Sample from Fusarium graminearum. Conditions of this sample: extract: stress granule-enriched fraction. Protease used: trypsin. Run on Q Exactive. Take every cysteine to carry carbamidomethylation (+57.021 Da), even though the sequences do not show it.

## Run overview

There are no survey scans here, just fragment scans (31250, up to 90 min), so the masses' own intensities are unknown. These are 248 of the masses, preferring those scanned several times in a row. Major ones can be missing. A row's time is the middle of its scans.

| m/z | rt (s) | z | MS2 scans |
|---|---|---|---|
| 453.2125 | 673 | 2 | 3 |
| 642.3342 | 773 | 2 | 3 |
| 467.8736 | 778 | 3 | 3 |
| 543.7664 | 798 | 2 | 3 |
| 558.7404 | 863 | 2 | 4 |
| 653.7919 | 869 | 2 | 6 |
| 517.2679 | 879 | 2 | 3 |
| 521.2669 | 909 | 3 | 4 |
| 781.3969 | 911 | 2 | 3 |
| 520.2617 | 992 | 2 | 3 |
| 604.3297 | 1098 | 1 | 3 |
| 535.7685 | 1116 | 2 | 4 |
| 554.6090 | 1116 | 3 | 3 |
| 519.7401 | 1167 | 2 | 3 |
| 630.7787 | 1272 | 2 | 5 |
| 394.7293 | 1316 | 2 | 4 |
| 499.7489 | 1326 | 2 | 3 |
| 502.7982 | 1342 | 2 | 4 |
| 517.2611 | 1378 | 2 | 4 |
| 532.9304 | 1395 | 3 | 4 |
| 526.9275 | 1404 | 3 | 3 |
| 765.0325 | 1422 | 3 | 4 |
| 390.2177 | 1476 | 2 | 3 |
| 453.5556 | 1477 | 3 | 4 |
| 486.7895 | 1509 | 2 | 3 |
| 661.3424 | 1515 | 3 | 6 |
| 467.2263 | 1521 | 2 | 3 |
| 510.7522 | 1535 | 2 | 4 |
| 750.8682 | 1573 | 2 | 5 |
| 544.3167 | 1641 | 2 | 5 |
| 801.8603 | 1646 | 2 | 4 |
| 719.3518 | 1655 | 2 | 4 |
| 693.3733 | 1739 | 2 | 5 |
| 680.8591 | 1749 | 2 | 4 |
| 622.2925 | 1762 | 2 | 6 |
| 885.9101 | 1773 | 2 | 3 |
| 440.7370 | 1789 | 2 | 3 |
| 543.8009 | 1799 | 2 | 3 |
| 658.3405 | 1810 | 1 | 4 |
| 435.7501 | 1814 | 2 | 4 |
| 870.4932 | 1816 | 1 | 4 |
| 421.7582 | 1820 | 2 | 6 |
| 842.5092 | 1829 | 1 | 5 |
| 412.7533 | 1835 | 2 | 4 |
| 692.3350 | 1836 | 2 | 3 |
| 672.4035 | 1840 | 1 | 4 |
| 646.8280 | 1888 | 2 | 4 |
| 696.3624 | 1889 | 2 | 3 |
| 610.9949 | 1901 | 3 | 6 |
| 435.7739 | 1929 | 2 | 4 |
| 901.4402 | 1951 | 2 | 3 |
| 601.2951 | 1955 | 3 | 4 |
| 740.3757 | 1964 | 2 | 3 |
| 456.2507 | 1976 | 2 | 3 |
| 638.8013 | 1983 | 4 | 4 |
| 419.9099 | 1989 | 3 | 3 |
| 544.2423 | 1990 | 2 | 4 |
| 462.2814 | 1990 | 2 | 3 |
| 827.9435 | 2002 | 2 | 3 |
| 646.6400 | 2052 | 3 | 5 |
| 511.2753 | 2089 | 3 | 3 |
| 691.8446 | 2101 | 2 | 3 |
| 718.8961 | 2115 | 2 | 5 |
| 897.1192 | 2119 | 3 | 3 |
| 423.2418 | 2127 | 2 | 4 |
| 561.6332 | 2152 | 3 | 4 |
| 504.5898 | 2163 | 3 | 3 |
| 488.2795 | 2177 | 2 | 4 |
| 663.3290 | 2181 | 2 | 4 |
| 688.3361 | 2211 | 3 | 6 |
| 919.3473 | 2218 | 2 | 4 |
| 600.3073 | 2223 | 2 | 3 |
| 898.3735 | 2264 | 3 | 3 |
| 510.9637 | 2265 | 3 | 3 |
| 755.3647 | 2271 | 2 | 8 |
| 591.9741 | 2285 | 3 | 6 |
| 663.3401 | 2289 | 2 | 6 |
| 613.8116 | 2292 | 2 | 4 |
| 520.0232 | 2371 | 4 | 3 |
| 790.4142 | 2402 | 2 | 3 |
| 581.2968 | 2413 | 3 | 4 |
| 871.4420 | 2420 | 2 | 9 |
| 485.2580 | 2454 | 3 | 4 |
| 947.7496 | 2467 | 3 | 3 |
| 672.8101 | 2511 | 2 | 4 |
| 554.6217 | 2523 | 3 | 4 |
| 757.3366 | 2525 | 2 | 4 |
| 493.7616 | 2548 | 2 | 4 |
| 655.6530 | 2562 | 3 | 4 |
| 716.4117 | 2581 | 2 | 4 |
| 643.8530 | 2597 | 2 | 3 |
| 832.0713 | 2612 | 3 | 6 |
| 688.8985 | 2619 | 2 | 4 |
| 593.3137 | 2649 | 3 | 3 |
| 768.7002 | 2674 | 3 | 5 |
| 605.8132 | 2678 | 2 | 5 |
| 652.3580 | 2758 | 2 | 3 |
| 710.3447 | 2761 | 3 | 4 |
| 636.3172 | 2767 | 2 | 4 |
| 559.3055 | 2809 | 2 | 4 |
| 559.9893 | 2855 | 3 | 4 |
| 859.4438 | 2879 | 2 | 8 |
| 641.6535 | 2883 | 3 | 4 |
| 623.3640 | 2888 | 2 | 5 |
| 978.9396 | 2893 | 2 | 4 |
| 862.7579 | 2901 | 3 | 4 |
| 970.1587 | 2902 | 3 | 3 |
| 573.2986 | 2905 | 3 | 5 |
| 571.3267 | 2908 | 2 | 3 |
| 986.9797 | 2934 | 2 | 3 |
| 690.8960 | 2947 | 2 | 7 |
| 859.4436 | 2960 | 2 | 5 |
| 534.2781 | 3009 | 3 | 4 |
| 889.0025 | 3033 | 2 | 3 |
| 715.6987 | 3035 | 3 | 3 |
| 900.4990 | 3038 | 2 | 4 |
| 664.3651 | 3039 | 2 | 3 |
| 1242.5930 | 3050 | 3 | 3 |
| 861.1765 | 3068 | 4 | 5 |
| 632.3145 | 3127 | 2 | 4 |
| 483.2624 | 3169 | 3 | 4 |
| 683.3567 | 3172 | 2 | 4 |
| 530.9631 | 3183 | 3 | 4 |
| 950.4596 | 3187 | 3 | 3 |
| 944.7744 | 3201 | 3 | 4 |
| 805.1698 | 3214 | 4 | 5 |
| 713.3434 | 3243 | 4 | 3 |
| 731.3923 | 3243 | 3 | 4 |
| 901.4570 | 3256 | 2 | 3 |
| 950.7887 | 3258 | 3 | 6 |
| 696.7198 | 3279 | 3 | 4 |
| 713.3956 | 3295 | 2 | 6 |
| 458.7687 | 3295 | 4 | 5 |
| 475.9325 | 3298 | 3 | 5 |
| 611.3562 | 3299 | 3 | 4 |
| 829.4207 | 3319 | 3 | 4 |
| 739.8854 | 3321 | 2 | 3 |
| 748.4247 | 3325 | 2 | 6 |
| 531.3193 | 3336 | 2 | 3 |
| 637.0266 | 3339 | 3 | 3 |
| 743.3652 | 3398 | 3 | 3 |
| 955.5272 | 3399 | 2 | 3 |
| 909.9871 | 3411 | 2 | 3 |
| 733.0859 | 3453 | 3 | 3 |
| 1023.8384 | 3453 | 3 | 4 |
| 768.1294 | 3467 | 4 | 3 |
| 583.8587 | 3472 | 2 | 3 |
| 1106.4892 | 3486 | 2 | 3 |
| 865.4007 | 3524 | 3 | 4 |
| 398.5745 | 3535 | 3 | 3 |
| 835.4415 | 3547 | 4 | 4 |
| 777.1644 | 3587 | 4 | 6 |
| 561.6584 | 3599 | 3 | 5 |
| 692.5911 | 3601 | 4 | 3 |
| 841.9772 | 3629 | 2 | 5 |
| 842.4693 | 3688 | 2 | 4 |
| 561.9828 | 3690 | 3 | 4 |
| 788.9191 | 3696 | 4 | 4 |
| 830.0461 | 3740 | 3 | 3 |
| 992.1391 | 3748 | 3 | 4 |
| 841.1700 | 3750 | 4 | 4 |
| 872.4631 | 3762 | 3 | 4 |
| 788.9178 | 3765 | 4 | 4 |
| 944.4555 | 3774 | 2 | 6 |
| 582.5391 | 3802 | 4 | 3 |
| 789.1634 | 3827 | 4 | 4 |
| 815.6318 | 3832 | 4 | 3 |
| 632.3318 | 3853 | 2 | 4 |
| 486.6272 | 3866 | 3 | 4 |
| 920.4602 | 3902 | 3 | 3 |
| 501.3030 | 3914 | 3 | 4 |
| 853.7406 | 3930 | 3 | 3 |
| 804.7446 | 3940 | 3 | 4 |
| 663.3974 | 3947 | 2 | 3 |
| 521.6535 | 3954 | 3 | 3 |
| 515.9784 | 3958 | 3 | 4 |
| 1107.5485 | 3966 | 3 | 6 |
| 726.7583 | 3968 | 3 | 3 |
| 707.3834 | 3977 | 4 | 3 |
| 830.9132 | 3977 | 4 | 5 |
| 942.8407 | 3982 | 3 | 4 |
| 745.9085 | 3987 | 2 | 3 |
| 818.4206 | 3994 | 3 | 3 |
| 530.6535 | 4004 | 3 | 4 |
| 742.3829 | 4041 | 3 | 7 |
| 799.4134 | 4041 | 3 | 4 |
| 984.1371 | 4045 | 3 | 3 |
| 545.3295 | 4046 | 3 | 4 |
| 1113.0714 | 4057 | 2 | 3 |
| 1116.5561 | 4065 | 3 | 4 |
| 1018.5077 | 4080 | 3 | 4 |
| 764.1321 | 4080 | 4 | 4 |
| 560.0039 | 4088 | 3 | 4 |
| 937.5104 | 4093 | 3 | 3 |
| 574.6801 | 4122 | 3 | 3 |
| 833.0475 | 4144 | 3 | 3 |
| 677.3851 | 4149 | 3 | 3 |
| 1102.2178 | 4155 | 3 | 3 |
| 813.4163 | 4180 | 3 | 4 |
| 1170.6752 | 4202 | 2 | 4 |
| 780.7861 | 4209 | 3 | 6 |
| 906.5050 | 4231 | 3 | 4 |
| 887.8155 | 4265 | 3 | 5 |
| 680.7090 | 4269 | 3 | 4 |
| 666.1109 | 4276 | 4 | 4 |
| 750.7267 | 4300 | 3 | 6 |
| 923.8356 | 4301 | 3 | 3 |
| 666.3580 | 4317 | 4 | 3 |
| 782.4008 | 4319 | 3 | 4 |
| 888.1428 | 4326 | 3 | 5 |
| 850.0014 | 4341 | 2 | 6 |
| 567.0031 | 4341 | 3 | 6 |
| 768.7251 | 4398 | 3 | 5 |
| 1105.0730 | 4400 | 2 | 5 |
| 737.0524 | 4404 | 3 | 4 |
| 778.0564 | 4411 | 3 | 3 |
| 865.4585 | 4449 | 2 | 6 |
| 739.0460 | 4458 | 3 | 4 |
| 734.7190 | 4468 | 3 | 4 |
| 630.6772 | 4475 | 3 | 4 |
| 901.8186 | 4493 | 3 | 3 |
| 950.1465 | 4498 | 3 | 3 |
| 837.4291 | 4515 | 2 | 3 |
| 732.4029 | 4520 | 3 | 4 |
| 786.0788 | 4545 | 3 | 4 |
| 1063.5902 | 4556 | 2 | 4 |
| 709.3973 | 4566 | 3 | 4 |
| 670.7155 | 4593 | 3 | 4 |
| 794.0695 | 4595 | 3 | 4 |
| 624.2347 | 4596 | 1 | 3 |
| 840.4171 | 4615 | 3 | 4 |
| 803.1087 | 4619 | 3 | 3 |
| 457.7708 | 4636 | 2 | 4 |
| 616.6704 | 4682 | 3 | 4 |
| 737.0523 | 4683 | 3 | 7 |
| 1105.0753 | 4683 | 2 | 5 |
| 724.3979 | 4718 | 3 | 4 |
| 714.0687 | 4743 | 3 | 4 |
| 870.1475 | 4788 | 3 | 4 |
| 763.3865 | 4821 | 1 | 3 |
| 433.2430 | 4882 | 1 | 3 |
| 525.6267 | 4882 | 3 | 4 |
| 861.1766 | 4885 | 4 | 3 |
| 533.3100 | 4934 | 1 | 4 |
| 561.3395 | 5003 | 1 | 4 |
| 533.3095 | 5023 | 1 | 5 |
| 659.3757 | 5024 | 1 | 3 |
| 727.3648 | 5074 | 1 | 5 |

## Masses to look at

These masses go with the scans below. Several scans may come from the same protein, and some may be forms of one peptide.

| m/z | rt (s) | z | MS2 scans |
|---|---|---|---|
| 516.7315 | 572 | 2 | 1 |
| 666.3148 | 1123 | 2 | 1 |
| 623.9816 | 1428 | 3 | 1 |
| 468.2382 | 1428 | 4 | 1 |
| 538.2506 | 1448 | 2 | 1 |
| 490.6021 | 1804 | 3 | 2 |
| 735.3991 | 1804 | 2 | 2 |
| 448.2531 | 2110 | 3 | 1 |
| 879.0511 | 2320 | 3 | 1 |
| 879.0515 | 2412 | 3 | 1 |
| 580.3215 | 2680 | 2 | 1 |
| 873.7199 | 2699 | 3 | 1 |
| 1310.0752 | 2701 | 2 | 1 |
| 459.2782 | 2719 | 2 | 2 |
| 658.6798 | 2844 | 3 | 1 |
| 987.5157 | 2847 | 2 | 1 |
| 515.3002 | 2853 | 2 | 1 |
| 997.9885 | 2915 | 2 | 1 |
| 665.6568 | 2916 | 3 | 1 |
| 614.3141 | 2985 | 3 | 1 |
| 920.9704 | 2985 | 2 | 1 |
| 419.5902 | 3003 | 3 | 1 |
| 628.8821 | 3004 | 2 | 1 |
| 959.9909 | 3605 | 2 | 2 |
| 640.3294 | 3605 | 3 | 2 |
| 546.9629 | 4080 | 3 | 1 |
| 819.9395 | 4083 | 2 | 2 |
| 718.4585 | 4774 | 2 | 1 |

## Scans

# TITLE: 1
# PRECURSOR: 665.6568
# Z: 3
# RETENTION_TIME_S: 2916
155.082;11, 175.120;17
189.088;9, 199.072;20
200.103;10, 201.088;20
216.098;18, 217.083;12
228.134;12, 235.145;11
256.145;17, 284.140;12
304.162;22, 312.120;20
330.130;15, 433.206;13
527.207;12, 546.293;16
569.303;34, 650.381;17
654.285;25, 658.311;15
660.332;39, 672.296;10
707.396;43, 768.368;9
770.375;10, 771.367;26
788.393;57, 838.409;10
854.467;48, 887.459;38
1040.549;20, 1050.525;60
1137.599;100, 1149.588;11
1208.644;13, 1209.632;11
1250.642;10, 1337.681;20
What it could be:
1. (ac)-ASESQISTVYVQNLEER [90%]
Protein: RRM domain-containing protein (FUG_LOCUS72768, A0A2H3GEQ5, Gibberella zeae)
Assignments:
mz,ion
175.12,y1
304.16,y2
433.21,y3
546.29,y4
660.33,y5
788.39,y6
887.46,y7
1050.53,y8
1149.59,y9
1250.64,y10
1337.68,y11
201.09,b2
330.13,b3
658.31,b6
770.38,y6-H2O
771.37,y6-NH3
312.12,b3-H2O
527.21,b5-H2O
189.09,internal-ST
199.07,internal-SE-H2O
216.10,internal-SQ
217.08,internal-SE
228.13,internal-VQ

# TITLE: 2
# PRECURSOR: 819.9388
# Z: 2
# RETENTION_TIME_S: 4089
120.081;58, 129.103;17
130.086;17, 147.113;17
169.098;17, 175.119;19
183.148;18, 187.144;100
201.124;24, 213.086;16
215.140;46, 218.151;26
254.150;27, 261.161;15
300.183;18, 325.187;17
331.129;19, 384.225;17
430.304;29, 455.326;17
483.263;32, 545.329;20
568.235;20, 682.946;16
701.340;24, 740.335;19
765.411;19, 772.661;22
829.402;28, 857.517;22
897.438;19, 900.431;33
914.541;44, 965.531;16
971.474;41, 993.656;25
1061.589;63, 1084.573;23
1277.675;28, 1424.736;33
What it could be:
1. TIFSEFGNVVDIVAK [99%]
Protein: RRM domain-containing protein (FUG_LOCUS72768, A0A2H3GEQ5, Gibberella zeae)
Assignments:
mz,ion
147.11,y1
218.15,y2
430.30,y4
545.33,y5
857.52,y8
914.54,y9
1061.59,y10
1277.68,y12
1424.74,y13
215.14,b2
129.10,y1-H2O
130.09,y1-NH3
201.12,y2-NH3
187.14,a2
261.16,internal-IF
120.08,imm(F)

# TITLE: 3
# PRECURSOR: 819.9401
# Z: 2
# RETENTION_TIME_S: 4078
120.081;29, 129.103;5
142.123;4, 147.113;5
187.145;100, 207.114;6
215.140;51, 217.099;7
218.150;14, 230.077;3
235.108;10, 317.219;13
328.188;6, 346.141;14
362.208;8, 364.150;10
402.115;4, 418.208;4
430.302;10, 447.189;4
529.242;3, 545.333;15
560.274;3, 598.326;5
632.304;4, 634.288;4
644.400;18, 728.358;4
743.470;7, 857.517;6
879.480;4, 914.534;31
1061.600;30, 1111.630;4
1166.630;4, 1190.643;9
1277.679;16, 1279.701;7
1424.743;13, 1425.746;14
Same precursor as scan 2 and at about the same time. The peaks in common include scan 2's y2, y4, y5, y8, y9, y10, y12 and y13.
What it could be:
1. TIFSEFGNVVDIVAK [99%]
Protein: RRM domain-containing protein (FUG_LOCUS72768, A0A2H3GEQ5, Gibberella zeae)
Assignments:
mz,ion
147.11,y1
218.15,y2
317.22,y3
430.30,y4
545.33,y5
644.40,y6
743.47,y7
857.52,y8
914.53,y9
1061.60,y10
1190.64,y11
1277.68,y12
1424.74,y13
215.14,b2
362.21,b3
129.10,y1-H2O
560.27,b5-H2O
187.15,a2
207.11,internal-FS-CO
217.10,internal-FS-H2O
235.11,internal-FS
328.19,internal-VDI
346.14,internal-FSE-H2O
364.15,internal-FSE
418.21,internal-FGNV
120.08,imm(F)
1425.75,y13+i

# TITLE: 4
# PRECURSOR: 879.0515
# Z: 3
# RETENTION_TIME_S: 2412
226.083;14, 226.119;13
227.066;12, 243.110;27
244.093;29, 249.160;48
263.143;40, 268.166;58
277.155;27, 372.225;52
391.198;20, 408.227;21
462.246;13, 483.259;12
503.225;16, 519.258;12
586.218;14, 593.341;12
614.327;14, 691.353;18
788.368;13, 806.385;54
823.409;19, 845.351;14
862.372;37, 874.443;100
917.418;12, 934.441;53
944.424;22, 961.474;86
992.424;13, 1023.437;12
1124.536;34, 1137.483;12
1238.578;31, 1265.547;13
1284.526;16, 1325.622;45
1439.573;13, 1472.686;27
What it could be:
1. YLNQGGNDVM(ox)DTDPHGGLTQDQIM [85%]
Protein: Chromosome 4, complete genome (FGRAMPH1_01T26155, A0A1C3YLE5, Gibberella zeae)
Assignments:
mz,ion
263.14,y2
277.16,b2
391.20,b3
519.26,b4
862.37,b8
1439.57,b13
845.35,b8-NH3
992.42,b19-H2O^2
249.16,a2
243.11,internal-QGG
462.25,internal-PHGGL

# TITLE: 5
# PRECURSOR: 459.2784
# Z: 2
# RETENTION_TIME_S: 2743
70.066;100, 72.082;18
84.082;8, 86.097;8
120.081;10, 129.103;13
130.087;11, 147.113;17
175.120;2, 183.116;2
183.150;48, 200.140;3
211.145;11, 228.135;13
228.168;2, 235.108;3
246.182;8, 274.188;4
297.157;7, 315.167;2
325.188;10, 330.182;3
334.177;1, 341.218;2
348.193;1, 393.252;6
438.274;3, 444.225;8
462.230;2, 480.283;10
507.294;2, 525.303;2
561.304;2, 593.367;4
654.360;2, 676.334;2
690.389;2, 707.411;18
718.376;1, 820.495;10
What it could be:
1. PLNLSFVK [99%]
Protein: Chromosome 4, complete genome (FGRAMPH1_01T26155, A0A1C3YLE5, Gibberella zeae)
Assignments:
mz,ion
147.11,y1
246.18,y2
393.25,y3
480.28,y4
593.37,y5
707.41,y6
820.50,y7
211.15,b2
325.19,b3
438.27,b4
525.30,b5
129.10,y1-H2O
130.09,y1-NH3
690.39,y6-NH3
507.29,b5-H2O
654.36,b6-H2O
183.15,a2
200.14,internal-LN-CO
228.14,internal-LN
235.11,internal-SF
297.16,internal-NLS-H2O
315.17,internal-NLS
330.18,internal-LSF-H2O
334.18,internal-SFV
341.22,internal-LNL
348.19,internal-LSF
70.07,imm(P)
72.08,imm(V)
84.08,imm(K-NH3)
86.10,imm(L/I)
120.08,imm(F)

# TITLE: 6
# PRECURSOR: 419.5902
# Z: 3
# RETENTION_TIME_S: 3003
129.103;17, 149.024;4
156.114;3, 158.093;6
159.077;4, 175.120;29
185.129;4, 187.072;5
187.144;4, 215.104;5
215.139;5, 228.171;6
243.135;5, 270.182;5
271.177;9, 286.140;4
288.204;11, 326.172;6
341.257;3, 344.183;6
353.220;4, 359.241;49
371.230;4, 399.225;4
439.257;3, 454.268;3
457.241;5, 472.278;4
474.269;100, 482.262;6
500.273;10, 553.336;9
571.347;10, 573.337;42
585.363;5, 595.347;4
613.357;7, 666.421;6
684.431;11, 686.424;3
What it could be:
1. VKLETLVDALR [98%]
Protein: RRM domain-containing protein (FUG_LOCUS72768, A0A2H3GEQ5, Gibberella zeae)
Assignments:
mz,ion
175.12,y1
288.20,y2
359.24,y3
474.27,y4
573.34,y5
686.42,y6
228.17,b2
341.26,b3
571.35,b5
684.43,b6
158.09,y1-NH3
271.18,y2-NH3
457.24,y4-NH3
553.34,b5-H2O
666.42,b6-H2O
159.08,internal-DA-CO
185.13,internal-AL
187.07,internal-DA
187.14,internal-TL-CO
215.10,internal-VD
215.14,internal-TL
243.14,internal-LE
286.14,internal-VDA
326.17,internal-LET-H2O
344.18,internal-LET
353.22,internal-KLE-H2O
371.23,internal-KLE
399.23,internal-LVDA
472.28,internal-KLET

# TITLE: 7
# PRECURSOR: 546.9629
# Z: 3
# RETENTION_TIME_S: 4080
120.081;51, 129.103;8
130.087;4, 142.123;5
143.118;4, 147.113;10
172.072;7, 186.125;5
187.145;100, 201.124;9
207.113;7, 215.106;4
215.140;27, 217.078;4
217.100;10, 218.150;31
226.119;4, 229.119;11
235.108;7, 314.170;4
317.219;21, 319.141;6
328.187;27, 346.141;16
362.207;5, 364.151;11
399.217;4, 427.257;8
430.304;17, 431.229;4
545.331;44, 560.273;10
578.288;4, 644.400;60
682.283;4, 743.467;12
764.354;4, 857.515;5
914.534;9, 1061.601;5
The same neutral mass as scan 3, in a different charge state and at about the same time. The peaks in common include that scan's y3, y4, y5, y6, y7, y8, y9 and y10.
What it could be:
1. TIFSEFGNVVDIVAK [99%]
Protein: RRM domain-containing protein (FUG_LOCUS72768, A0A2H3GEQ5, Gibberella zeae)
Assignments:
mz,ion
147.11,y1
218.15,y2
317.22,y3
430.30,y4
545.33,y5
644.40,y6
743.47,y7
857.52,y8
914.53,y9
1061.60,y10
215.14,b2
362.21,b3
578.29,b5
129.10,y1-H2O
130.09,y1-NH3
201.12,y2-NH3
431.23,b4-H2O
560.27,b5-H2O
187.15,a2
172.07,internal-GN
207.11,internal-FS-CO
217.10,internal-FS-H2O
229.12,internal-DI
235.11,internal-FS
314.17,internal-VVD
319.14,internal-FGN
328.19,internal-VDI
346.14,internal-FSE-H2O
364.15,internal-FSE
427.26,internal-VVDI
120.08,imm(F)

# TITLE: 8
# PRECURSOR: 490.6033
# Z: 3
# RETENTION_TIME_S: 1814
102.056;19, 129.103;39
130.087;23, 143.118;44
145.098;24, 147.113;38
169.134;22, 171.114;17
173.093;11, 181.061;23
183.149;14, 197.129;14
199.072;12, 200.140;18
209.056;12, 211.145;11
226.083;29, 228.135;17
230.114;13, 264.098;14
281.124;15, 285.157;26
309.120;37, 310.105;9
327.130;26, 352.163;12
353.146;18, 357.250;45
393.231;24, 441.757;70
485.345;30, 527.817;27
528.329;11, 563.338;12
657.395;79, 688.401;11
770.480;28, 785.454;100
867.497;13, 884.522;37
What it could be:
1. ENTAGLNLGDKPIK [99%]
Protein: RRM domain-containing protein (FUG_LOCUS72768, A0A2H3GEQ5, Gibberella zeae)
Assignments:
mz,ion
147.11,y1
357.25,y3
485.35,y4
657.40,y6
770.48,y7
884.52,y8
527.82,y10^2
563.34,y11^2
129.10,y1-H2O
130.09,y1-NH3
867.50,y8-NH3
226.08,b2-H2O
327.13,b3-H2O
102.06,a1
230.11,internal-TAG
285.16,internal-GLN

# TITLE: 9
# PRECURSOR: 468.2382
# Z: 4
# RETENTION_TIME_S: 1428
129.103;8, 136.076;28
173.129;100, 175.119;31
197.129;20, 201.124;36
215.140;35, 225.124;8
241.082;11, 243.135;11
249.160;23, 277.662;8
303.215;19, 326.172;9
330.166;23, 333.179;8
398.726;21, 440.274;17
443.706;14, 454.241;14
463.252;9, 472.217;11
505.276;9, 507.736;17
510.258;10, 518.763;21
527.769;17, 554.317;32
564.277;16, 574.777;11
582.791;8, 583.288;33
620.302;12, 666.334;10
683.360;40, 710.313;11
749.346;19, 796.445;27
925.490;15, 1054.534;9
What it could be:
1. TVELTGSQEELENHKR [99%]
Protein: RRM domain-containing protein (FUG_LOCUS72768, A0A2H3GEQ5, Gibberella zeae)
Assignments:
mz,ion
175.12,y1
303.22,y2
440.27,y3
554.32,y4
277.66,y4^2
683.36,y5
796.45,y6
398.73,y6^2
925.49,y7
463.25,y7^2
1054.53,y8
527.77,y8^2
201.12,b2
330.17,b3
666.33,y5-NH3
333.18,y5-H2O^2
454.24,y7-H2O^2
518.76,y8-H2O^2
582.79,y9-H2O^2
583.29,y9-NH3^2
173.13,a2
197.13,internal-LT-H2O
215.14,internal-LT
225.12,internal-EL-H2O
243.14,internal-EL

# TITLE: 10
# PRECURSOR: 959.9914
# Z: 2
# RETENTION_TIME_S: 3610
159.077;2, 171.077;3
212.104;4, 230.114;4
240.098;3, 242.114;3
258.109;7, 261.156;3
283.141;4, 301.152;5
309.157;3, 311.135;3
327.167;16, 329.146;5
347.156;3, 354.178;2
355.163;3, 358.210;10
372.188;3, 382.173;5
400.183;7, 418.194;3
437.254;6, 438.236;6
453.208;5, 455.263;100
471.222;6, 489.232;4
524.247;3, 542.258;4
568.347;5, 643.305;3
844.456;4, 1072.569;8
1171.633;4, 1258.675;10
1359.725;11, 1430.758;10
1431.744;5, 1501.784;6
What it could be:
1. STSAAAATSVLDEFLPPNK [99%]
Protein: RRM domain-containing protein (FUG_LOCUS72768, A0A2H3GEQ5, Gibberella zeae)
Assignments:
mz,ion
261.16,y2
358.21,y3
455.26,y4
568.35,y5
844.46,y7
1072.57,y9
1171.63,y10
1258.68,y11
1359.73,y12
1430.76,y13
1501.78,y14
347.16,b4
418.19,b5
489.23,b6
437.25,y4-H2O
438.24,y4-NH3
171.08,b2-H2O
258.11,b3-H2O
329.15,b4-H2O
400.18,b5-H2O
471.22,b6-H2O
542.26,b7-H2O
643.31,b8-H2O
159.08,internal-SA
212.10,internal-PN
230.11,internal-SAA
301.15,internal-SAAA
309.16,internal-PPN

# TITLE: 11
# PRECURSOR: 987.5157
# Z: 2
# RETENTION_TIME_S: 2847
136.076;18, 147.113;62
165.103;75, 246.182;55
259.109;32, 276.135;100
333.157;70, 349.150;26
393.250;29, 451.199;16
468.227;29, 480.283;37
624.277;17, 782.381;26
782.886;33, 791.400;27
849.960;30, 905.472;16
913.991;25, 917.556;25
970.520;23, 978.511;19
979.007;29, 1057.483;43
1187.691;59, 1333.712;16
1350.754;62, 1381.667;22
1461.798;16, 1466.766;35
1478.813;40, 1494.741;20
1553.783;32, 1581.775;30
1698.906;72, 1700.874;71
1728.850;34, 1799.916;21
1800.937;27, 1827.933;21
Relative to scan 5, the neutral mass is about 1056.47 Da heavier. Shared peaks include scan 5's y1, y2, y3 and y4. Moved by the same mass: that scan's b3 to 1381.67 (b12 here), b4 to 1494.74 (b13 here), b5 to 1581.78 (b14 here).
What it could be:
1. FQGYQYGGRPLNLSFVK [99%]
Protein: Chromosome 4, complete genome (FGRAMPH1_01T26155, A0A1C3YLE5, Gibberella zeae)
Assignments:
mz,ion
147.11,y1
246.18,y2
393.25,y3
480.28,y4
917.56,y8
1187.69,y11
1350.75,y12
1478.81,y13
1698.91,y15
849.96,y15^2
913.99,y16^2
276.14,b2
333.16,b3
624.28,b5
1057.48,b9
1381.67,b12
1494.74,b13
1581.78,b14
791.40,b14^2
1728.85,b15
1827.93,b16
1333.71,y12-NH3
1461.80,y13-NH3
259.11,b2-NH3
782.38,b14-H2O^2
782.89,b14-NH3^2
1466.77,a13
1553.78,a14
1799.92,a16
978.51,precursor-H2O^2
979.01,precursor-NH3^2
349.15,internal-QGY
136.08,imm(Y)

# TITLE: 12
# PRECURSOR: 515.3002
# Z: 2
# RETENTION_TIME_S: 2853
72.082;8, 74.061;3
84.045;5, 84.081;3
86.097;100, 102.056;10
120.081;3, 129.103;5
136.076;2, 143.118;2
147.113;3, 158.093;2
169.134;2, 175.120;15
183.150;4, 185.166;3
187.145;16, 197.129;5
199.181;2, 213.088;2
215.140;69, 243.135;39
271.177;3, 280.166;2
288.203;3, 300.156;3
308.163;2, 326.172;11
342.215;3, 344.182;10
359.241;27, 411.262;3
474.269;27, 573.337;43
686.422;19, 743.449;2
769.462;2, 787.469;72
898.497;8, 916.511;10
Relative to scan 6, the neutral mass is about 227.16 Da lighter. Recurring here: scan 6's y1, y2, y3, y4, y5 and y6. Shifted by that mass: scan 6's b5 to 344.18 (b3 here).
What it could be:
1. LETLVDALR [99%]
Protein: RRM domain-containing protein (FUG_LOCUS72768, A0A2H3GEQ5, Gibberella zeae)
Assignments:
mz,ion
175.12,y1
288.20,y2
359.24,y3
474.27,y4
573.34,y5
686.42,y6
787.47,y7
916.51,y8
243.14,b2
344.18,b3
158.09,y1-NH3
271.18,y2-NH3
342.22,y3-NH3
769.46,y7-H2O
898.50,y8-H2O
326.17,b3-H2O
215.14,a2
300.16,internal-DAL
72.08,imm(V)
74.06,imm(T)
84.05,imm(E-H2O)
86.10,imm(L/I)
102.06,imm(E)

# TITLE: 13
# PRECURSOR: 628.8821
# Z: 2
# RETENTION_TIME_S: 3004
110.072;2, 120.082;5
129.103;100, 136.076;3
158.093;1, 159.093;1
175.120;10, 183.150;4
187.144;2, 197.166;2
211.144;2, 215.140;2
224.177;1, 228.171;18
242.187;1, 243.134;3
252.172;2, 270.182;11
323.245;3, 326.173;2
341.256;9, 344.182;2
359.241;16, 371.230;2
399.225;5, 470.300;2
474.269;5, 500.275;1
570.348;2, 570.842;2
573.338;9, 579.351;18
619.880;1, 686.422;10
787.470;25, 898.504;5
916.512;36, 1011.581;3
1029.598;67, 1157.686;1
The same neutral mass as scan 6, in a different charge state and at about the same time. Recurring here: scan 6's b2, b3, y1, y3, y4, y5 and y6.
What it could be:
1. VKLETLVDALR [99%]
Protein: RRM domain-containing protein (FUG_LOCUS72768, A0A2H3GEQ5, Gibberella zeae)
Assignments:
mz,ion
175.12,y1
359.24,y3
474.27,y4
573.34,y5
686.42,y6
787.47,y7
916.51,y8
1029.60,y9
1157.69,y10
579.35,y10^2
228.17,b2
341.26,b3
470.30,b4
158.09,y1-NH3
898.50,y8-H2O
1011.58,y9-H2O
570.35,y10-H2O^2
570.84,y10-NH3^2
211.14,b2-NH3
323.25,b3-H2O
619.88,precursor-H2O^2
187.14,internal-TL-CO
215.14,internal-TL
242.19,internal-KL
243.13,internal-LE
326.17,internal-LET-H2O
344.18,internal-LET
371.23,internal-KLE
399.23,internal-LVDA

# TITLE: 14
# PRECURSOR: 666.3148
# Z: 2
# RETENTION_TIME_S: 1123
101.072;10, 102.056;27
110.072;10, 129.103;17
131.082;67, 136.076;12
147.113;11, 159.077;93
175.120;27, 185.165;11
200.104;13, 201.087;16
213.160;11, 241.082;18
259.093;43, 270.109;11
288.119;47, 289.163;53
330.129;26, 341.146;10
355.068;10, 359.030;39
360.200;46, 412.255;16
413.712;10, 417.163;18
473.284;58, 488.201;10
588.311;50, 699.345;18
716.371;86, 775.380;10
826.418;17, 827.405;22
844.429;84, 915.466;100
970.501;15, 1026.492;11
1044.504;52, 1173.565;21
What it could be:
1. SAEEAQQDLAGGR [99%]
Protein: Uncharacterized protein (FUG_LOCUS245051, A0A2H3G2L3, Gibberella zeae)
Assignments:
mz,ion
175.12,y1
289.16,y3
360.20,y4
473.28,y5
588.31,y6
716.37,y7
844.43,y8
915.47,y9
1044.50,y10
159.08,b2
288.12,b3
417.16,b4
488.20,b5
699.35,y7-NH3
826.42,y8-H2O
827.41,y8-NH3
413.71,y8-H2O^2
1026.49,y10-H2O
270.11,b3-H2O
131.08,a2
200.10,internal-AQ
201.09,internal-AE
241.08,internal-EE-H2O
259.09,internal-EE
330.13,internal-AEE
101.07,imm(Q)
102.06,imm(E)

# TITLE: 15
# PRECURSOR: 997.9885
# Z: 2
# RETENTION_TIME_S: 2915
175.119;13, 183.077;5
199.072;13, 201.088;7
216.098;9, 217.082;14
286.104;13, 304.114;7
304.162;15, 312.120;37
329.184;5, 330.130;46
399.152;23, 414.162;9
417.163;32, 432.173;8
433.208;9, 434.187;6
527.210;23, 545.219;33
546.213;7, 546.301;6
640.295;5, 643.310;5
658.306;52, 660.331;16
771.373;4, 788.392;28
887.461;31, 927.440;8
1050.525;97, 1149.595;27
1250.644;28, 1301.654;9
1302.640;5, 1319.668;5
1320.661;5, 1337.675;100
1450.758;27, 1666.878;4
Same neutral mass as scan 1, in a different charge state and at about the same time. Shared peaks include scan 1's y3, y5, y6, y7, y8, y9, y10 and y11.
What it could be:
1. (ac)-ASESQISTVYVQNLEER [99%]
Protein: RRM domain-containing protein (FUG_LOCUS72768, A0A2H3GEQ5, Gibberella zeae)
Assignments:
mz,ion
175.12,y1
304.16,y2
433.21,y3
660.33,y5
788.39,y6
887.46,y7
1050.53,y8
1149.60,y9
1250.64,y10
1337.68,y11
1450.76,y12
201.09,b2
330.13,b3
417.16,b4
545.22,b5
658.31,b6
643.31,y5-NH3
1319.67,y11-H2O
183.08,b2-H2O
312.12,b3-H2O
399.15,b4-H2O
527.21,b5-H2O
640.30,b6-H2O
927.44,b9-H2O
199.07,internal-SE-H2O
216.10,internal-SQ
217.08,internal-SE
286.10,internal-SES-H2O
304.11,internal-SES
329.18,internal-SQI
432.17,internal-SESQ
1320.66,y11-H2O+i

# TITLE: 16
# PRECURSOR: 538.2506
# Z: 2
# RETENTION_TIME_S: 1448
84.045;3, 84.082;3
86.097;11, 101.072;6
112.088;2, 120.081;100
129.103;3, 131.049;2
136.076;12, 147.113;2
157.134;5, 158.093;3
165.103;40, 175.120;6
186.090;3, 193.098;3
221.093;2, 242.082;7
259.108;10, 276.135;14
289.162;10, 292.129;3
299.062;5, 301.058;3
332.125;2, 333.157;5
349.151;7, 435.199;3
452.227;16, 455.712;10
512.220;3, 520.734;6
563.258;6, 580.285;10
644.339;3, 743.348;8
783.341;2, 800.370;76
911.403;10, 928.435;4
Compared with scan 11, the neutral mass is about 898.53 Da lighter. Shared peaks include that scan's b2 and b3. Shifted by that mass: that scan's y11 to 289.16 (y3 here), y12 to 452.23 (y4 here), y13 to 580.29 (y5 here), y15 to 800.37 (y7 here).
What it could be:
1. FQGYQYGGR [99%]
Protein: Chromosome 4, complete genome (FGRAMPH1_01T26155, A0A1C3YLE5, Gibberella zeae)
Assignments:
mz,ion
175.12,y1
289.16,y3
452.23,y4
580.29,y5
743.35,y6
800.37,y7
928.44,y8
276.14,b2
333.16,b3
158.09,y1-NH3
435.20,y4-NH3
563.26,y5-NH3
783.34,y7-NH3
911.40,y8-NH3
259.11,b2-NH3
193.10,internal-GY-CO
221.09,internal-GY
292.13,internal-YQ
349.15,internal-QGY
84.05,imm(Q-NH3)
101.07,imm(Q)
112.09,imm(R-NH3)
120.08,imm(F)
136.08,imm(Y)

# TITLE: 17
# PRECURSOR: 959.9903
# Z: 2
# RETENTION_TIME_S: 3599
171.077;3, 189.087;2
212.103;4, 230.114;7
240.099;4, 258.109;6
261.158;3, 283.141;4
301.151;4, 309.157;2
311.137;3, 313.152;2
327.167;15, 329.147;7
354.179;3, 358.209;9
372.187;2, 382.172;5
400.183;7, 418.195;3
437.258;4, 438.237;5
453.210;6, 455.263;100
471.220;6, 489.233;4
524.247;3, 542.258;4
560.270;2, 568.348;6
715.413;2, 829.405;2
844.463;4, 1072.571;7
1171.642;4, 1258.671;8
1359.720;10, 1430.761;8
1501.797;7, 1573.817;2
The same precursor as scan 10 and at about the same time. Shared peaks include scan 10's y5, y7, y9, y10, y11, y12, y13 and y14.
What it could be:
1. STSAAAATSVLDEFLPPNK [99%]
Protein: RRM domain-containing protein (FUG_LOCUS72768, A0A2H3GEQ5, Gibberella zeae)
Assignments:
mz,ion
261.16,y2
358.21,y3
455.26,y4
568.35,y5
715.41,y6
844.46,y7
1072.57,y9
1171.64,y10
1258.67,y11
1359.72,y12
1430.76,y13
1501.80,y14
189.09,b2
418.20,b5
489.23,b6
560.27,b7
438.24,y4-NH3
171.08,b2-H2O
258.11,b3-H2O
329.15,b4-H2O
400.18,b5-H2O
471.22,b6-H2O
542.26,b7-H2O
829.41,b10-H2O
212.10,internal-PN
230.11,internal-SAA
301.15,internal-SAAA
309.16,internal-PPN

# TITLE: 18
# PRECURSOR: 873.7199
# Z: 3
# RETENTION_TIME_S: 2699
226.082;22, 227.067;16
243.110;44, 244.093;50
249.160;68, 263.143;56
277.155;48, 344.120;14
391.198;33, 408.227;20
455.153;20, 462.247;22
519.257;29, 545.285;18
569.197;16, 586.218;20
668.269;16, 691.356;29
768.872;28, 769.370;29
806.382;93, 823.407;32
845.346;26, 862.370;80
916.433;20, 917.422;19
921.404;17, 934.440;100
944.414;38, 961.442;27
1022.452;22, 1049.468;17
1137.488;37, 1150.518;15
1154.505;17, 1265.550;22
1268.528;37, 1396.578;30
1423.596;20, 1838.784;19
Relative to scan 4, this peptide measures about 15.99 Da lighter. Recurring here: scan 4's b2, b3, b4, b8 and y2. Shifted by that mass: that scan's b13 to 1423.60.
What it could be:
1. YLNQGGNDVMDTDPHGGLTQDQIM [90%]
Protein: Chromosome 4, complete genome (FGRAMPH1_01T26155, A0A1C3YLE5, Gibberella zeae)
Assignments:
mz,ion
263.14,y2
1022.45,y19^2
277.16,b2
391.20,b3
519.26,b4
862.37,b8
961.44,b9
1423.60,b13
845.35,b8-NH3
944.41,b9-NH3
249.16,a2
243.11,internal-QGG
344.12,internal-GGND
462.25,internal-PHGGL

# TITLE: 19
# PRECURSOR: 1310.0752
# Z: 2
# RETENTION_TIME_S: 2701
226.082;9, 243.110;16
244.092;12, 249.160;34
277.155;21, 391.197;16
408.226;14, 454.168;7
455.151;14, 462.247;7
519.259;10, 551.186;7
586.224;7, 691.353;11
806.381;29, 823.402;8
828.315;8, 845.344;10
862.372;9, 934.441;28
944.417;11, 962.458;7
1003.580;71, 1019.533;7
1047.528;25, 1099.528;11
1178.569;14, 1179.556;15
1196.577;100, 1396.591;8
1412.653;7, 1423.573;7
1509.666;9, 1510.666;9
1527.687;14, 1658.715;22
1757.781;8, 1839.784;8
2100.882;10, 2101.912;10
The same neutral mass as scan 18, at another charge and at about the same time. The peaks in common include scan 18's b2, b3, b4, b8 and b13.
What it could be:
1. YLNQGGNDVMDTDPHGGLTQDQIM [90%]
Protein: Chromosome 4, complete genome (FGRAMPH1_01T26155, A0A1C3YLE5, Gibberella zeae)
Assignments:
mz,ion
962.46,y9
1099.53,y10
1196.58,y11
1412.65,y13
1527.69,y14
1658.72,y15
1757.78,y16
2100.88,y20
277.16,b2
391.20,b3
519.26,b4
862.37,b8
1423.57,b13
1178.57,y11-H2O
1179.56,y11-NH3
1509.67,y14-H2O
1510.67,y14-NH3
845.34,b8-NH3
944.42,b9-NH3
249.16,a2
243.11,internal-NQ
244.09,internal-QD
462.25,internal-PHGGL

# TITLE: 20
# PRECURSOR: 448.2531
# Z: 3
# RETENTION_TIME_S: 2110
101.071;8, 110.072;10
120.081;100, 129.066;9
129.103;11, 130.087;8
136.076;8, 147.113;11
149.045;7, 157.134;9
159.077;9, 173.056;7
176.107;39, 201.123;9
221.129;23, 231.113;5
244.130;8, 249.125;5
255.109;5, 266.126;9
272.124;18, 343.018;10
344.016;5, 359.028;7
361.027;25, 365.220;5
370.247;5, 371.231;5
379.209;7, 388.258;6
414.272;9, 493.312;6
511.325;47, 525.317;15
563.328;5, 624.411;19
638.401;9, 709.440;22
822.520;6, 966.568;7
What it could be:
1. FTGAGSIALHQLK [99%]
Protein: Proline dehydrogenase (FUG_LOCUS170369, A0A2H3HSJ6, Gibberella zeae)
Assignments:
mz,ion
147.11,y1
388.26,y3
525.32,y4
638.40,y5
709.44,y6
822.52,y7
966.57,y9
249.13,b2
129.10,y1-H2O
130.09,y1-NH3
370.25,y3-H2O
371.23,y3-NH3
231.11,b2-H2O
221.13,a2
129.07,internal-GA
159.08,internal-TG
201.12,internal-SI
266.13,internal-HQ
379.21,internal-LHQ
101.07,imm(Q)
110.07,imm(H)
120.08,imm(F)

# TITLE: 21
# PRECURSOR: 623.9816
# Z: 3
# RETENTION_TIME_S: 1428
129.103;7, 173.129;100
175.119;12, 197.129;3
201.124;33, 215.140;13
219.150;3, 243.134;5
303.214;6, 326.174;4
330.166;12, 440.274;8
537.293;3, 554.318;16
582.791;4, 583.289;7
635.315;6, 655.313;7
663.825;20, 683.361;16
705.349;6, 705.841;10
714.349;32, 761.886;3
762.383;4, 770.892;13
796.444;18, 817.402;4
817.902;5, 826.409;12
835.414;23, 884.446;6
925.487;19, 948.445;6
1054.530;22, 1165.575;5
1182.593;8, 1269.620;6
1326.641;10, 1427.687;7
The same neutral mass as scan 9, at another charge and at about the same time. The peaks in common include that scan's y1, y2, y3, y4, y5, y6, y7 and y8.
What it could be:
1. TVELTGSQEELENHKR [99%]
Protein: RRM domain-containing protein (FUG_LOCUS72768, A0A2H3GEQ5, Gibberella zeae)
Assignments:
mz,ion
175.12,y1
303.21,y2
440.27,y3
554.32,y4
683.36,y5
796.44,y6
925.49,y7
1054.53,y8
1182.59,y9
1269.62,y10
635.32,y10^2
1326.64,y11
663.83,y11^2
1427.69,y12
714.35,y12^2
770.89,y13^2
835.41,y14^2
201.12,b2
330.17,b3
537.29,y4-NH3
582.79,y9-H2O^2
583.29,y9-NH3^2
655.31,y11-NH3^2
705.35,y12-H2O^2
705.84,y12-NH3^2
761.89,y13-H2O^2
762.38,y13-NH3^2
826.41,y14-H2O^2
173.13,a2
197.13,internal-LT-H2O
215.14,internal-LT
243.13,internal-EL

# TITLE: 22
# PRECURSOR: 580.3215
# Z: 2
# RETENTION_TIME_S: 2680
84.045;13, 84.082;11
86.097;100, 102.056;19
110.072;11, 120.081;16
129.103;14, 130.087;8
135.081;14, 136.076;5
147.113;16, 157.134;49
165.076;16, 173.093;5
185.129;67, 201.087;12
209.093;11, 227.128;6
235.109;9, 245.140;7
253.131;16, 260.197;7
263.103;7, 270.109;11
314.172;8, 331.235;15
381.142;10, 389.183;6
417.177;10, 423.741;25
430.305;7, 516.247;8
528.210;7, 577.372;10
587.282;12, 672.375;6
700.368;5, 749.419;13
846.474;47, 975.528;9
What it could be:
1. LAEPGDFVALK [99%]
Protein: Proline dehydrogenase (FUG_LOCUS170369, A0A2H3HSJ6, Gibberella zeae)
Assignments:
mz,ion
147.11,y1
260.20,y2
331.24,y3
430.31,y4
577.37,y5
749.42,y7
846.47,y8
423.74,y8^2
185.13,b2
314.17,b3
129.10,y1-H2O
130.09,y1-NH3
157.13,a2
173.09,internal-AE-CO
201.09,internal-AE
235.11,internal-DF-CO
263.10,internal-DF
270.11,internal-PGD
417.18,internal-PGDF
516.25,internal-PGDFV
587.28,internal-PGDFVA
84.05,imm(E-H2O)
84.08,imm(K-NH3)
86.10,imm(L/I)
102.06,imm(E)
120.08,imm(F)

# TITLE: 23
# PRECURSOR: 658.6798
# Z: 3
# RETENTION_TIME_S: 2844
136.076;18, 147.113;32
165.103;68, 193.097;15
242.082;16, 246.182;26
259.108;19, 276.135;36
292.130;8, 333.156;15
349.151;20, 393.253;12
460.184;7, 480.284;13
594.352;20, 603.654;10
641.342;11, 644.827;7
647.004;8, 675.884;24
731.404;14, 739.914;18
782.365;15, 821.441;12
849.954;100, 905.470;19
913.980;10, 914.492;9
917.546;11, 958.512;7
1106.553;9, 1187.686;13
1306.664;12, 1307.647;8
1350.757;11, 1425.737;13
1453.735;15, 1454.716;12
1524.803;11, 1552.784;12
Same neutral mass as scan 11, at another charge and at about the same time. Recurring here: scan 11's y2, y3, y4, y8, y11, y12, y15^2 and y16^2.
What it could be:
1. FQGYQYGGRPLNLSFVK [99%]
Protein: Chromosome 4, complete genome (FGRAMPH1_01T26155, A0A1C3YLE5, Gibberella zeae)
Assignments:
mz,ion
147.11,y1
246.18,y2
393.25,y3
480.28,y4
917.55,y8
1187.69,y11
594.35,y11^2
1350.76,y12
675.88,y12^2
739.91,y13^2
821.44,y14^2
849.95,y15^2
913.98,y16^2
276.14,b2
333.16,b3
731.40,y13-NH3^2
259.11,b2-NH3
905.47,b16-H2O^2
292.13,internal-YQ
349.15,internal-QGY
136.08,imm(Y)

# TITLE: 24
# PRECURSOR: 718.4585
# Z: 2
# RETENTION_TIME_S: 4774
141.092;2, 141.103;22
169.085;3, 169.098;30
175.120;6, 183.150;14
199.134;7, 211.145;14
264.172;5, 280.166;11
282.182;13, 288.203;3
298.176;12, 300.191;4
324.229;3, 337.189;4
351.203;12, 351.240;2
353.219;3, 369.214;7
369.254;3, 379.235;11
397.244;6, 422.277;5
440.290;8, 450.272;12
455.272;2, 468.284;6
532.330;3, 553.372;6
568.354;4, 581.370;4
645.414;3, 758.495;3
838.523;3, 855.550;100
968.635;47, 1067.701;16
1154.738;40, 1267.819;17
What it could be:
1. APLSVLPLIMILR [99%]
Protein: Proline dehydrogenase (FUG_LOCUS170369, A0A2H3HSJ6, Gibberella zeae)
Assignments:
mz,ion
175.12,y1
288.20,y2
532.33,y4
645.41,y5
758.50,y6
855.55,y7
968.64,y8
1067.70,y9
1154.74,y10
1267.82,y11
169.10,b2
282.18,b3
369.21,b4
468.28,b5
581.37,b6
838.52,y7-NH3
264.17,b3-H2O
351.20,b4-H2O
450.27,b5-H2O
141.10,a2
440.29,a5
553.37,a6
183.15,internal-PL-CO
211.15,internal-PL
280.17,internal-PLS-H2O
298.18,internal-PLS
300.19,internal-LSV
324.23,internal-LPL
397.24,internal-PLSV
455.27,internal-PLIM
568.35,internal-PLIMI

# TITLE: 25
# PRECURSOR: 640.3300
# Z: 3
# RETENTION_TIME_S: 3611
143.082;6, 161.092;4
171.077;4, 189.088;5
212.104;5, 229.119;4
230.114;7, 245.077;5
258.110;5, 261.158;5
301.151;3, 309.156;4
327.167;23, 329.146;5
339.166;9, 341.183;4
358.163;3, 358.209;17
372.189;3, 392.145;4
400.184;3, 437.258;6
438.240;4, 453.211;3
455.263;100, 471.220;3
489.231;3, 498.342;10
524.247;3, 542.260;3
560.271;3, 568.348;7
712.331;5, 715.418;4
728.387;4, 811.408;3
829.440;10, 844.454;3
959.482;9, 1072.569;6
The same neutral mass as scan 10, in a different charge state and at about the same time. Recurring here: scan 10's b6, y2, y3, y4, y5, y7 and y9.
What it could be:
1. STSAAAATSVLDEFLPPNK [99%]
Protein: RRM domain-containing protein (FUG_LOCUS72768, A0A2H3GEQ5, Gibberella zeae)
Assignments:
mz,ion
261.16,y2
358.21,y3
455.26,y4
568.35,y5
715.42,y6
844.45,y7
959.48,y8
1072.57,y9
189.09,b2
489.23,b6
560.27,b7
341.18,y3-NH3
438.24,y4-NH3
171.08,b2-H2O
258.11,b3-H2O
329.15,b4-H2O
400.18,b5-H2O
471.22,b6-H2O
542.26,b7-H2O
161.09,a2
143.08,internal-AA
212.10,internal-PN
229.12,internal-LD
230.11,internal-SAA
245.08,internal-DE
301.15,internal-SAAA
309.16,internal-PPN
358.16,internal-LDE
392.15,internal-DEF

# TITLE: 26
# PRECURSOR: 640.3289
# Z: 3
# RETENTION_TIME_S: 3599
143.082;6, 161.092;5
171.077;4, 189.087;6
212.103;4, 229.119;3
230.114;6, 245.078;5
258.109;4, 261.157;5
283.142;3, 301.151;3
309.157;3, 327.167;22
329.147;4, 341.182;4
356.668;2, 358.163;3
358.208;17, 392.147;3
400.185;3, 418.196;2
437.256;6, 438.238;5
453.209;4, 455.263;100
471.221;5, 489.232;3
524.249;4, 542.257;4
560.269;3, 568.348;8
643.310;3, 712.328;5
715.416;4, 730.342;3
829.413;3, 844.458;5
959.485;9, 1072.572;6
Same neutral mass as scan 17, at another charge and at about the same time. Recurring here: that scan's b7, y2, y3, y4, y5, y6, y7 and y9.
What it could be:
1. STSAAAATSVLDEFLPPNK [99%]
Protein: RRM domain-containing protein (FUG_LOCUS72768, A0A2H3GEQ5, Gibberella zeae)
Assignments:
mz,ion
261.16,y2
358.21,y3
455.26,y4
568.35,y5
715.42,y6
844.46,y7
959.49,y8
1072.57,y9
189.09,b2
418.20,b5
489.23,b6
560.27,b7
341.18,y3-NH3
438.24,y4-NH3
171.08,b2-H2O
258.11,b3-H2O
329.15,b4-H2O
400.19,b5-H2O
471.22,b6-H2O
542.26,b7-H2O
643.31,b8-H2O
730.34,b9-H2O
829.41,b10-H2O
161.09,a2
143.08,internal-AA
212.10,internal-PN
229.12,internal-LD
230.11,internal-SAA
245.08,internal-DE
301.15,internal-SAAA
309.16,internal-PPN
358.16,internal-LDE
392.15,internal-DEF

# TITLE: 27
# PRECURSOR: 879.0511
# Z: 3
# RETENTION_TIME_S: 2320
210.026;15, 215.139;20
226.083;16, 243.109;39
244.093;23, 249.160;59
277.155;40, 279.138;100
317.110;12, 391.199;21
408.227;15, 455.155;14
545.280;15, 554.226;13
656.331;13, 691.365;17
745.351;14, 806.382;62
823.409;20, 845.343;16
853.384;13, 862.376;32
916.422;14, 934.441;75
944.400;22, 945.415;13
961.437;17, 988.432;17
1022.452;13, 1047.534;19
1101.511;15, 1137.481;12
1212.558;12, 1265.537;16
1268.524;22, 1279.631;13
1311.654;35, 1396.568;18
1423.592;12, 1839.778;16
The same precursor as scan 4, but 2 min earlier. A modification may sit on another residue here, which would move the fragments between the two sites. Shared peaks include scan 4's b2, b3 and b8.
What it could be:
1. YLNQGGNDVMDTDPHGGLTQDQIM(ox) [90%]
Protein: Chromosome 4, complete genome (FGRAMPH1_01T26155, A0A1C3YLE5, Gibberella zeae)
Assignments:
mz,ion
279.14,y2
1212.56,y11
277.16,b2
391.20,b3
862.38,b8
961.44,b9
1423.59,b13
215.14,y2-CH4SO
845.34,b8-NH3
944.40,b9-NH3
249.16,a2
243.11,internal-QGG
Likely co-fragmented peptide: DNSMPLIENPDQTER/2 at m/z 879.91, with b3 317.11, y6 745.35, y8 988.43, y11 1311.65

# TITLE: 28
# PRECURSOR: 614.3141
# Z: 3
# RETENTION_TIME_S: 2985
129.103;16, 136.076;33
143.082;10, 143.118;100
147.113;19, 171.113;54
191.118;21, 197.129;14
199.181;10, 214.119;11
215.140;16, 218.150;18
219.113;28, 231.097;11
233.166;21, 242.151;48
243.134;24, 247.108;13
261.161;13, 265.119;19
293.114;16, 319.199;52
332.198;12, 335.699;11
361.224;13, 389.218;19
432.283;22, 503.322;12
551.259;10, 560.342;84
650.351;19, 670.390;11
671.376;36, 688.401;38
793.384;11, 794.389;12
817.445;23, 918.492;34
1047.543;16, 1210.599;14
What it could be:
1. GIAFIEYETEQGAITAK [99%]
Protein: RRM domain-containing protein (FUG_LOCUS72768, A0A2H3GEQ5, Gibberella zeae)
Assignments:
mz,ion
147.11,y1
218.15,y2
319.20,y3
432.28,y4
503.32,y5
560.34,y6
688.40,y7
817.45,y8
918.49,y9
1047.54,y10
1210.60,y11
171.11,b2
242.15,b3
389.22,b4
129.10,y1-H2O
670.39,y7-H2O
671.38,y7-NH3
335.70,y7-H2O^2
143.12,a2
361.22,a4
191.12,internal-AF-CO
197.13,internal-IT-H2O
215.14,internal-IT
219.11,internal-AF
231.10,internal-ET
233.17,internal-FI-CO
243.13,internal-IE
261.16,internal-FI
265.12,internal-EY-CO
293.11,internal-EY
332.20,internal-IAF
136.08,imm(Y)

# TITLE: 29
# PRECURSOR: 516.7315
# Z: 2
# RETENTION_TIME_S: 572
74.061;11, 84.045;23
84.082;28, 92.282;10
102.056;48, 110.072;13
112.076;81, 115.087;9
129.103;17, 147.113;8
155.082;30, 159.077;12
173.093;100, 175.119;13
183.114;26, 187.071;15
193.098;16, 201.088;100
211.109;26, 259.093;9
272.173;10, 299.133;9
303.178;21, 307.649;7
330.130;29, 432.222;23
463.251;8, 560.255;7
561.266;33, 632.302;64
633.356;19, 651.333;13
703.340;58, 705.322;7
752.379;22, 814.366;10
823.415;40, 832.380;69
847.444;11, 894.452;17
What it could be:
1. AEEAAEEQR [99%]
Protein: RRM domain-containing protein (FUG_LOCUS72768, A0A2H3GEQ5, Gibberella zeae)
Assignments:
mz,ion
175.12,y1
303.18,y2
432.22,y3
561.27,y4
632.30,y5
703.34,y6
832.38,y7
201.09,b2
330.13,b3
307.65,y5-H2O^2
814.37,y7-H2O
173.09,a2
259.09,internal-EE
84.05,imm(E-H2O)
102.06,imm(E)

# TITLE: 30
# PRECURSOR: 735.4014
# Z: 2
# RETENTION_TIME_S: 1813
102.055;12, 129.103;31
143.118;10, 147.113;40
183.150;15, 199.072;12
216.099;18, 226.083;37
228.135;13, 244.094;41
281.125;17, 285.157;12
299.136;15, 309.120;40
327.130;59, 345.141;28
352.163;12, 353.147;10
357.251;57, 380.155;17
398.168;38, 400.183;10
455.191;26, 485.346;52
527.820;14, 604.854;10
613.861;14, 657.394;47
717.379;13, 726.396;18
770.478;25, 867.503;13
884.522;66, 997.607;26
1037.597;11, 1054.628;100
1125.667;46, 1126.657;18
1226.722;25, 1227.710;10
Same neutral mass as scan 8, at another charge and at about the same time. Shared peaks include that scan's y1, y3, y4, y6, y7, y8 and y10^2.
What it could be:
1. ENTAGLNLGDKPIK [99%]
Protein: RRM domain-containing protein (FUG_LOCUS72768, A0A2H3GEQ5, Gibberella zeae)
Assignments:
mz,ion
147.11,y1
357.25,y3
485.35,y4
657.39,y6
770.48,y7
884.52,y8
997.61,y9
1054.63,y10
527.82,y10^2
1125.67,y11
1226.72,y12
613.86,y12^2
244.09,b2
345.14,b3
129.10,y1-H2O
867.50,y8-NH3
1037.60,y10-NH3
604.85,y12-H2O^2
226.08,b2-H2O
327.13,b3-H2O
398.17,b4-H2O
455.19,b5-H2O
102.06,a1
216.10,a2
726.40,precursor-H2O^2
228.14,internal-LN
285.16,internal-GLN
400.18,internal-NLGD

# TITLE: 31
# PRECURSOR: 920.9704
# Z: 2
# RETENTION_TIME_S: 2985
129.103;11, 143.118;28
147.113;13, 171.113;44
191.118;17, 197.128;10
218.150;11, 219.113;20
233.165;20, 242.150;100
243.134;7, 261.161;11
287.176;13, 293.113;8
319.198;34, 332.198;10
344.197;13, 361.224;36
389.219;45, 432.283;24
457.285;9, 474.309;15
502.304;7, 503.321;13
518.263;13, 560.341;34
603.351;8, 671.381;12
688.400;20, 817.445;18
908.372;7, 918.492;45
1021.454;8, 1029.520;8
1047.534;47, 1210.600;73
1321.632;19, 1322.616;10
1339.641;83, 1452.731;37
Same neutral mass as scan 28, in a different charge state and at about the same time. Shared peaks include that scan's y4, y5, y6, y7, y8, y9, y10 and y11.
What it could be:
1. GIAFIEYETEQGAITAK [99%]
Protein: RRM domain-containing protein (FUG_LOCUS72768, A0A2H3GEQ5, Gibberella zeae)
Assignments:
mz,ion
147.11,y1
218.15,y2
319.20,y3
432.28,y4
503.32,y5
560.34,y6
688.40,y7
817.45,y8
918.49,y9
1047.53,y10
1210.60,y11
1339.64,y12
1452.73,y13
171.11,b2
242.15,b3
389.22,b4
502.30,b5
129.10,y1-H2O
671.38,y7-NH3
1029.52,y10-H2O
1321.63,y12-H2O
1322.62,y12-NH3
143.12,a2
361.22,a4
474.31,a5
191.12,internal-AF-CO
219.11,internal-AF
233.17,internal-FI-CO
243.13,internal-IE
261.16,internal-FI
293.11,internal-EY
332.20,internal-IAF

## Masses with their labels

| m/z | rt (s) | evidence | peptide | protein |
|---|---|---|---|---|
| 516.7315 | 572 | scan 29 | AEEAAEEQR | RRM domain-containing protein (A0A2H3GEQ5) |
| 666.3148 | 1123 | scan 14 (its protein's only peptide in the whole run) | SAEEAQQDLAGGR | Uncharacterized protein (A0A2H3G2L3) (rests on one peptide) |
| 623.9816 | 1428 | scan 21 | TVELTGSQEELENHKR | RRM domain-containing protein (A0A2H3GEQ5) |
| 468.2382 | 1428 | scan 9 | TVELTGSQEELENHKR | RRM domain-containing protein (A0A2H3GEQ5) |
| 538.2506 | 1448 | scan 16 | FQGYQYGGR | Chromosome 4, complete genome (A0A1C3YLE5) |
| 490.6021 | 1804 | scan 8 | ENTAGLNLGDKPIK | RRM domain-containing protein (A0A2H3GEQ5) |
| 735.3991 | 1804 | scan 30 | ENTAGLNLGDKPIK | RRM domain-containing protein (A0A2H3GEQ5) |
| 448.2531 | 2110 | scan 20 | FTGAGSIALHQLK | Proline dehydrogenase (A0A2H3HSJ6) |
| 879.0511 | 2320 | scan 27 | YLNQGGNDVMDTDPHGGLTQDQIM(ox) | Chromosome 4, complete genome (A0A1C3YLE5) |
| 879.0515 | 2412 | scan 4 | YLNQGGNDVM(ox)DTDPHGGLTQDQIM | Chromosome 4, complete genome (A0A1C3YLE5) |
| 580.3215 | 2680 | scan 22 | LAEPGDFVALK | Proline dehydrogenase (A0A2H3HSJ6) |
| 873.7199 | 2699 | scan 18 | YLNQGGNDVMDTDPHGGLTQDQIM | Chromosome 4, complete genome (A0A1C3YLE5) |
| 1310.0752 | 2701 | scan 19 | YLNQGGNDVMDTDPHGGLTQDQIM | Chromosome 4, complete genome (A0A1C3YLE5) |
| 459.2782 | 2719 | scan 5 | PLNLSFVK | Chromosome 4, complete genome (A0A1C3YLE5) |
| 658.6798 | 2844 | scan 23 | FQGYQYGGRPLNLSFVK | Chromosome 4, complete genome (A0A1C3YLE5) |
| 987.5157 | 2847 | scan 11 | FQGYQYGGRPLNLSFVK | Chromosome 4, complete genome (A0A1C3YLE5) |
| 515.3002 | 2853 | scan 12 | LETLVDALR | RRM domain-containing protein (A0A2H3GEQ5) |
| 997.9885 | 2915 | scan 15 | (ac)-ASESQISTVYVQNLEER | RRM domain-containing protein (A0A2H3GEQ5) |
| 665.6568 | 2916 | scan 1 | (ac)-ASESQISTVYVQNLEER | RRM domain-containing protein (A0A2H3GEQ5) |
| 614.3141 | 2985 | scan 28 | GIAFIEYETEQGAITAK | RRM domain-containing protein (A0A2H3GEQ5) |
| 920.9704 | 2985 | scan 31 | GIAFIEYETEQGAITAK | RRM domain-containing protein (A0A2H3GEQ5) |
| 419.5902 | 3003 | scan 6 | VKLETLVDALR | RRM domain-containing protein (A0A2H3GEQ5) |
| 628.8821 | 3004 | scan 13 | VKLETLVDALR | RRM domain-containing protein (A0A2H3GEQ5) |
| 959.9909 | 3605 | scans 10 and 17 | STSAAAATSVLDEFLPPNK | RRM domain-containing protein (A0A2H3GEQ5) |
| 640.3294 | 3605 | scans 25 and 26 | STSAAAATSVLDEFLPPNK | RRM domain-containing protein (A0A2H3GEQ5) |
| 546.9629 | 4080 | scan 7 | TIFSEFGNVVDIVAK | RRM domain-containing protein (A0A2H3GEQ5) |
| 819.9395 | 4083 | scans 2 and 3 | TIFSEFGNVVDIVAK | RRM domain-containing protein (A0A2H3GEQ5) |
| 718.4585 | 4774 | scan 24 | APLSVLPLIMILR | Proline dehydrogenase (A0A2H3HSJ6) |

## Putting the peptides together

- Scans 1, 2, 3, 6, 7, 8, 9, 10, 12, 13, 15, 17, 21, 25, 26, 28, 29, 30 and 31: 9 peptides of RRM domain-containing protein (FUG_LOCUS72768, A0A2H3GEQ5, Gibberella zeae). These scans cover residues 2-44, 92-107, 118-126, 151-169 and 206-236 of its 242 residues.
- Scans 4, 5, 11, 16, 18, 19, 23 and 27: 4 peptides of Chromosome 4, complete genome (FGRAMPH1_01T26155, A0A1C3YLE5, Gibberella zeae). These scans cover residues 449-489 of its 489 residues.
- Scans 20, 22 and 24: 3 peptides of Proline dehydrogenase (FUG_LOCUS170369, A0A2H3HSJ6, Gibberella zeae). These scans cover residues 65-77 and 199-222 of its 475 residues.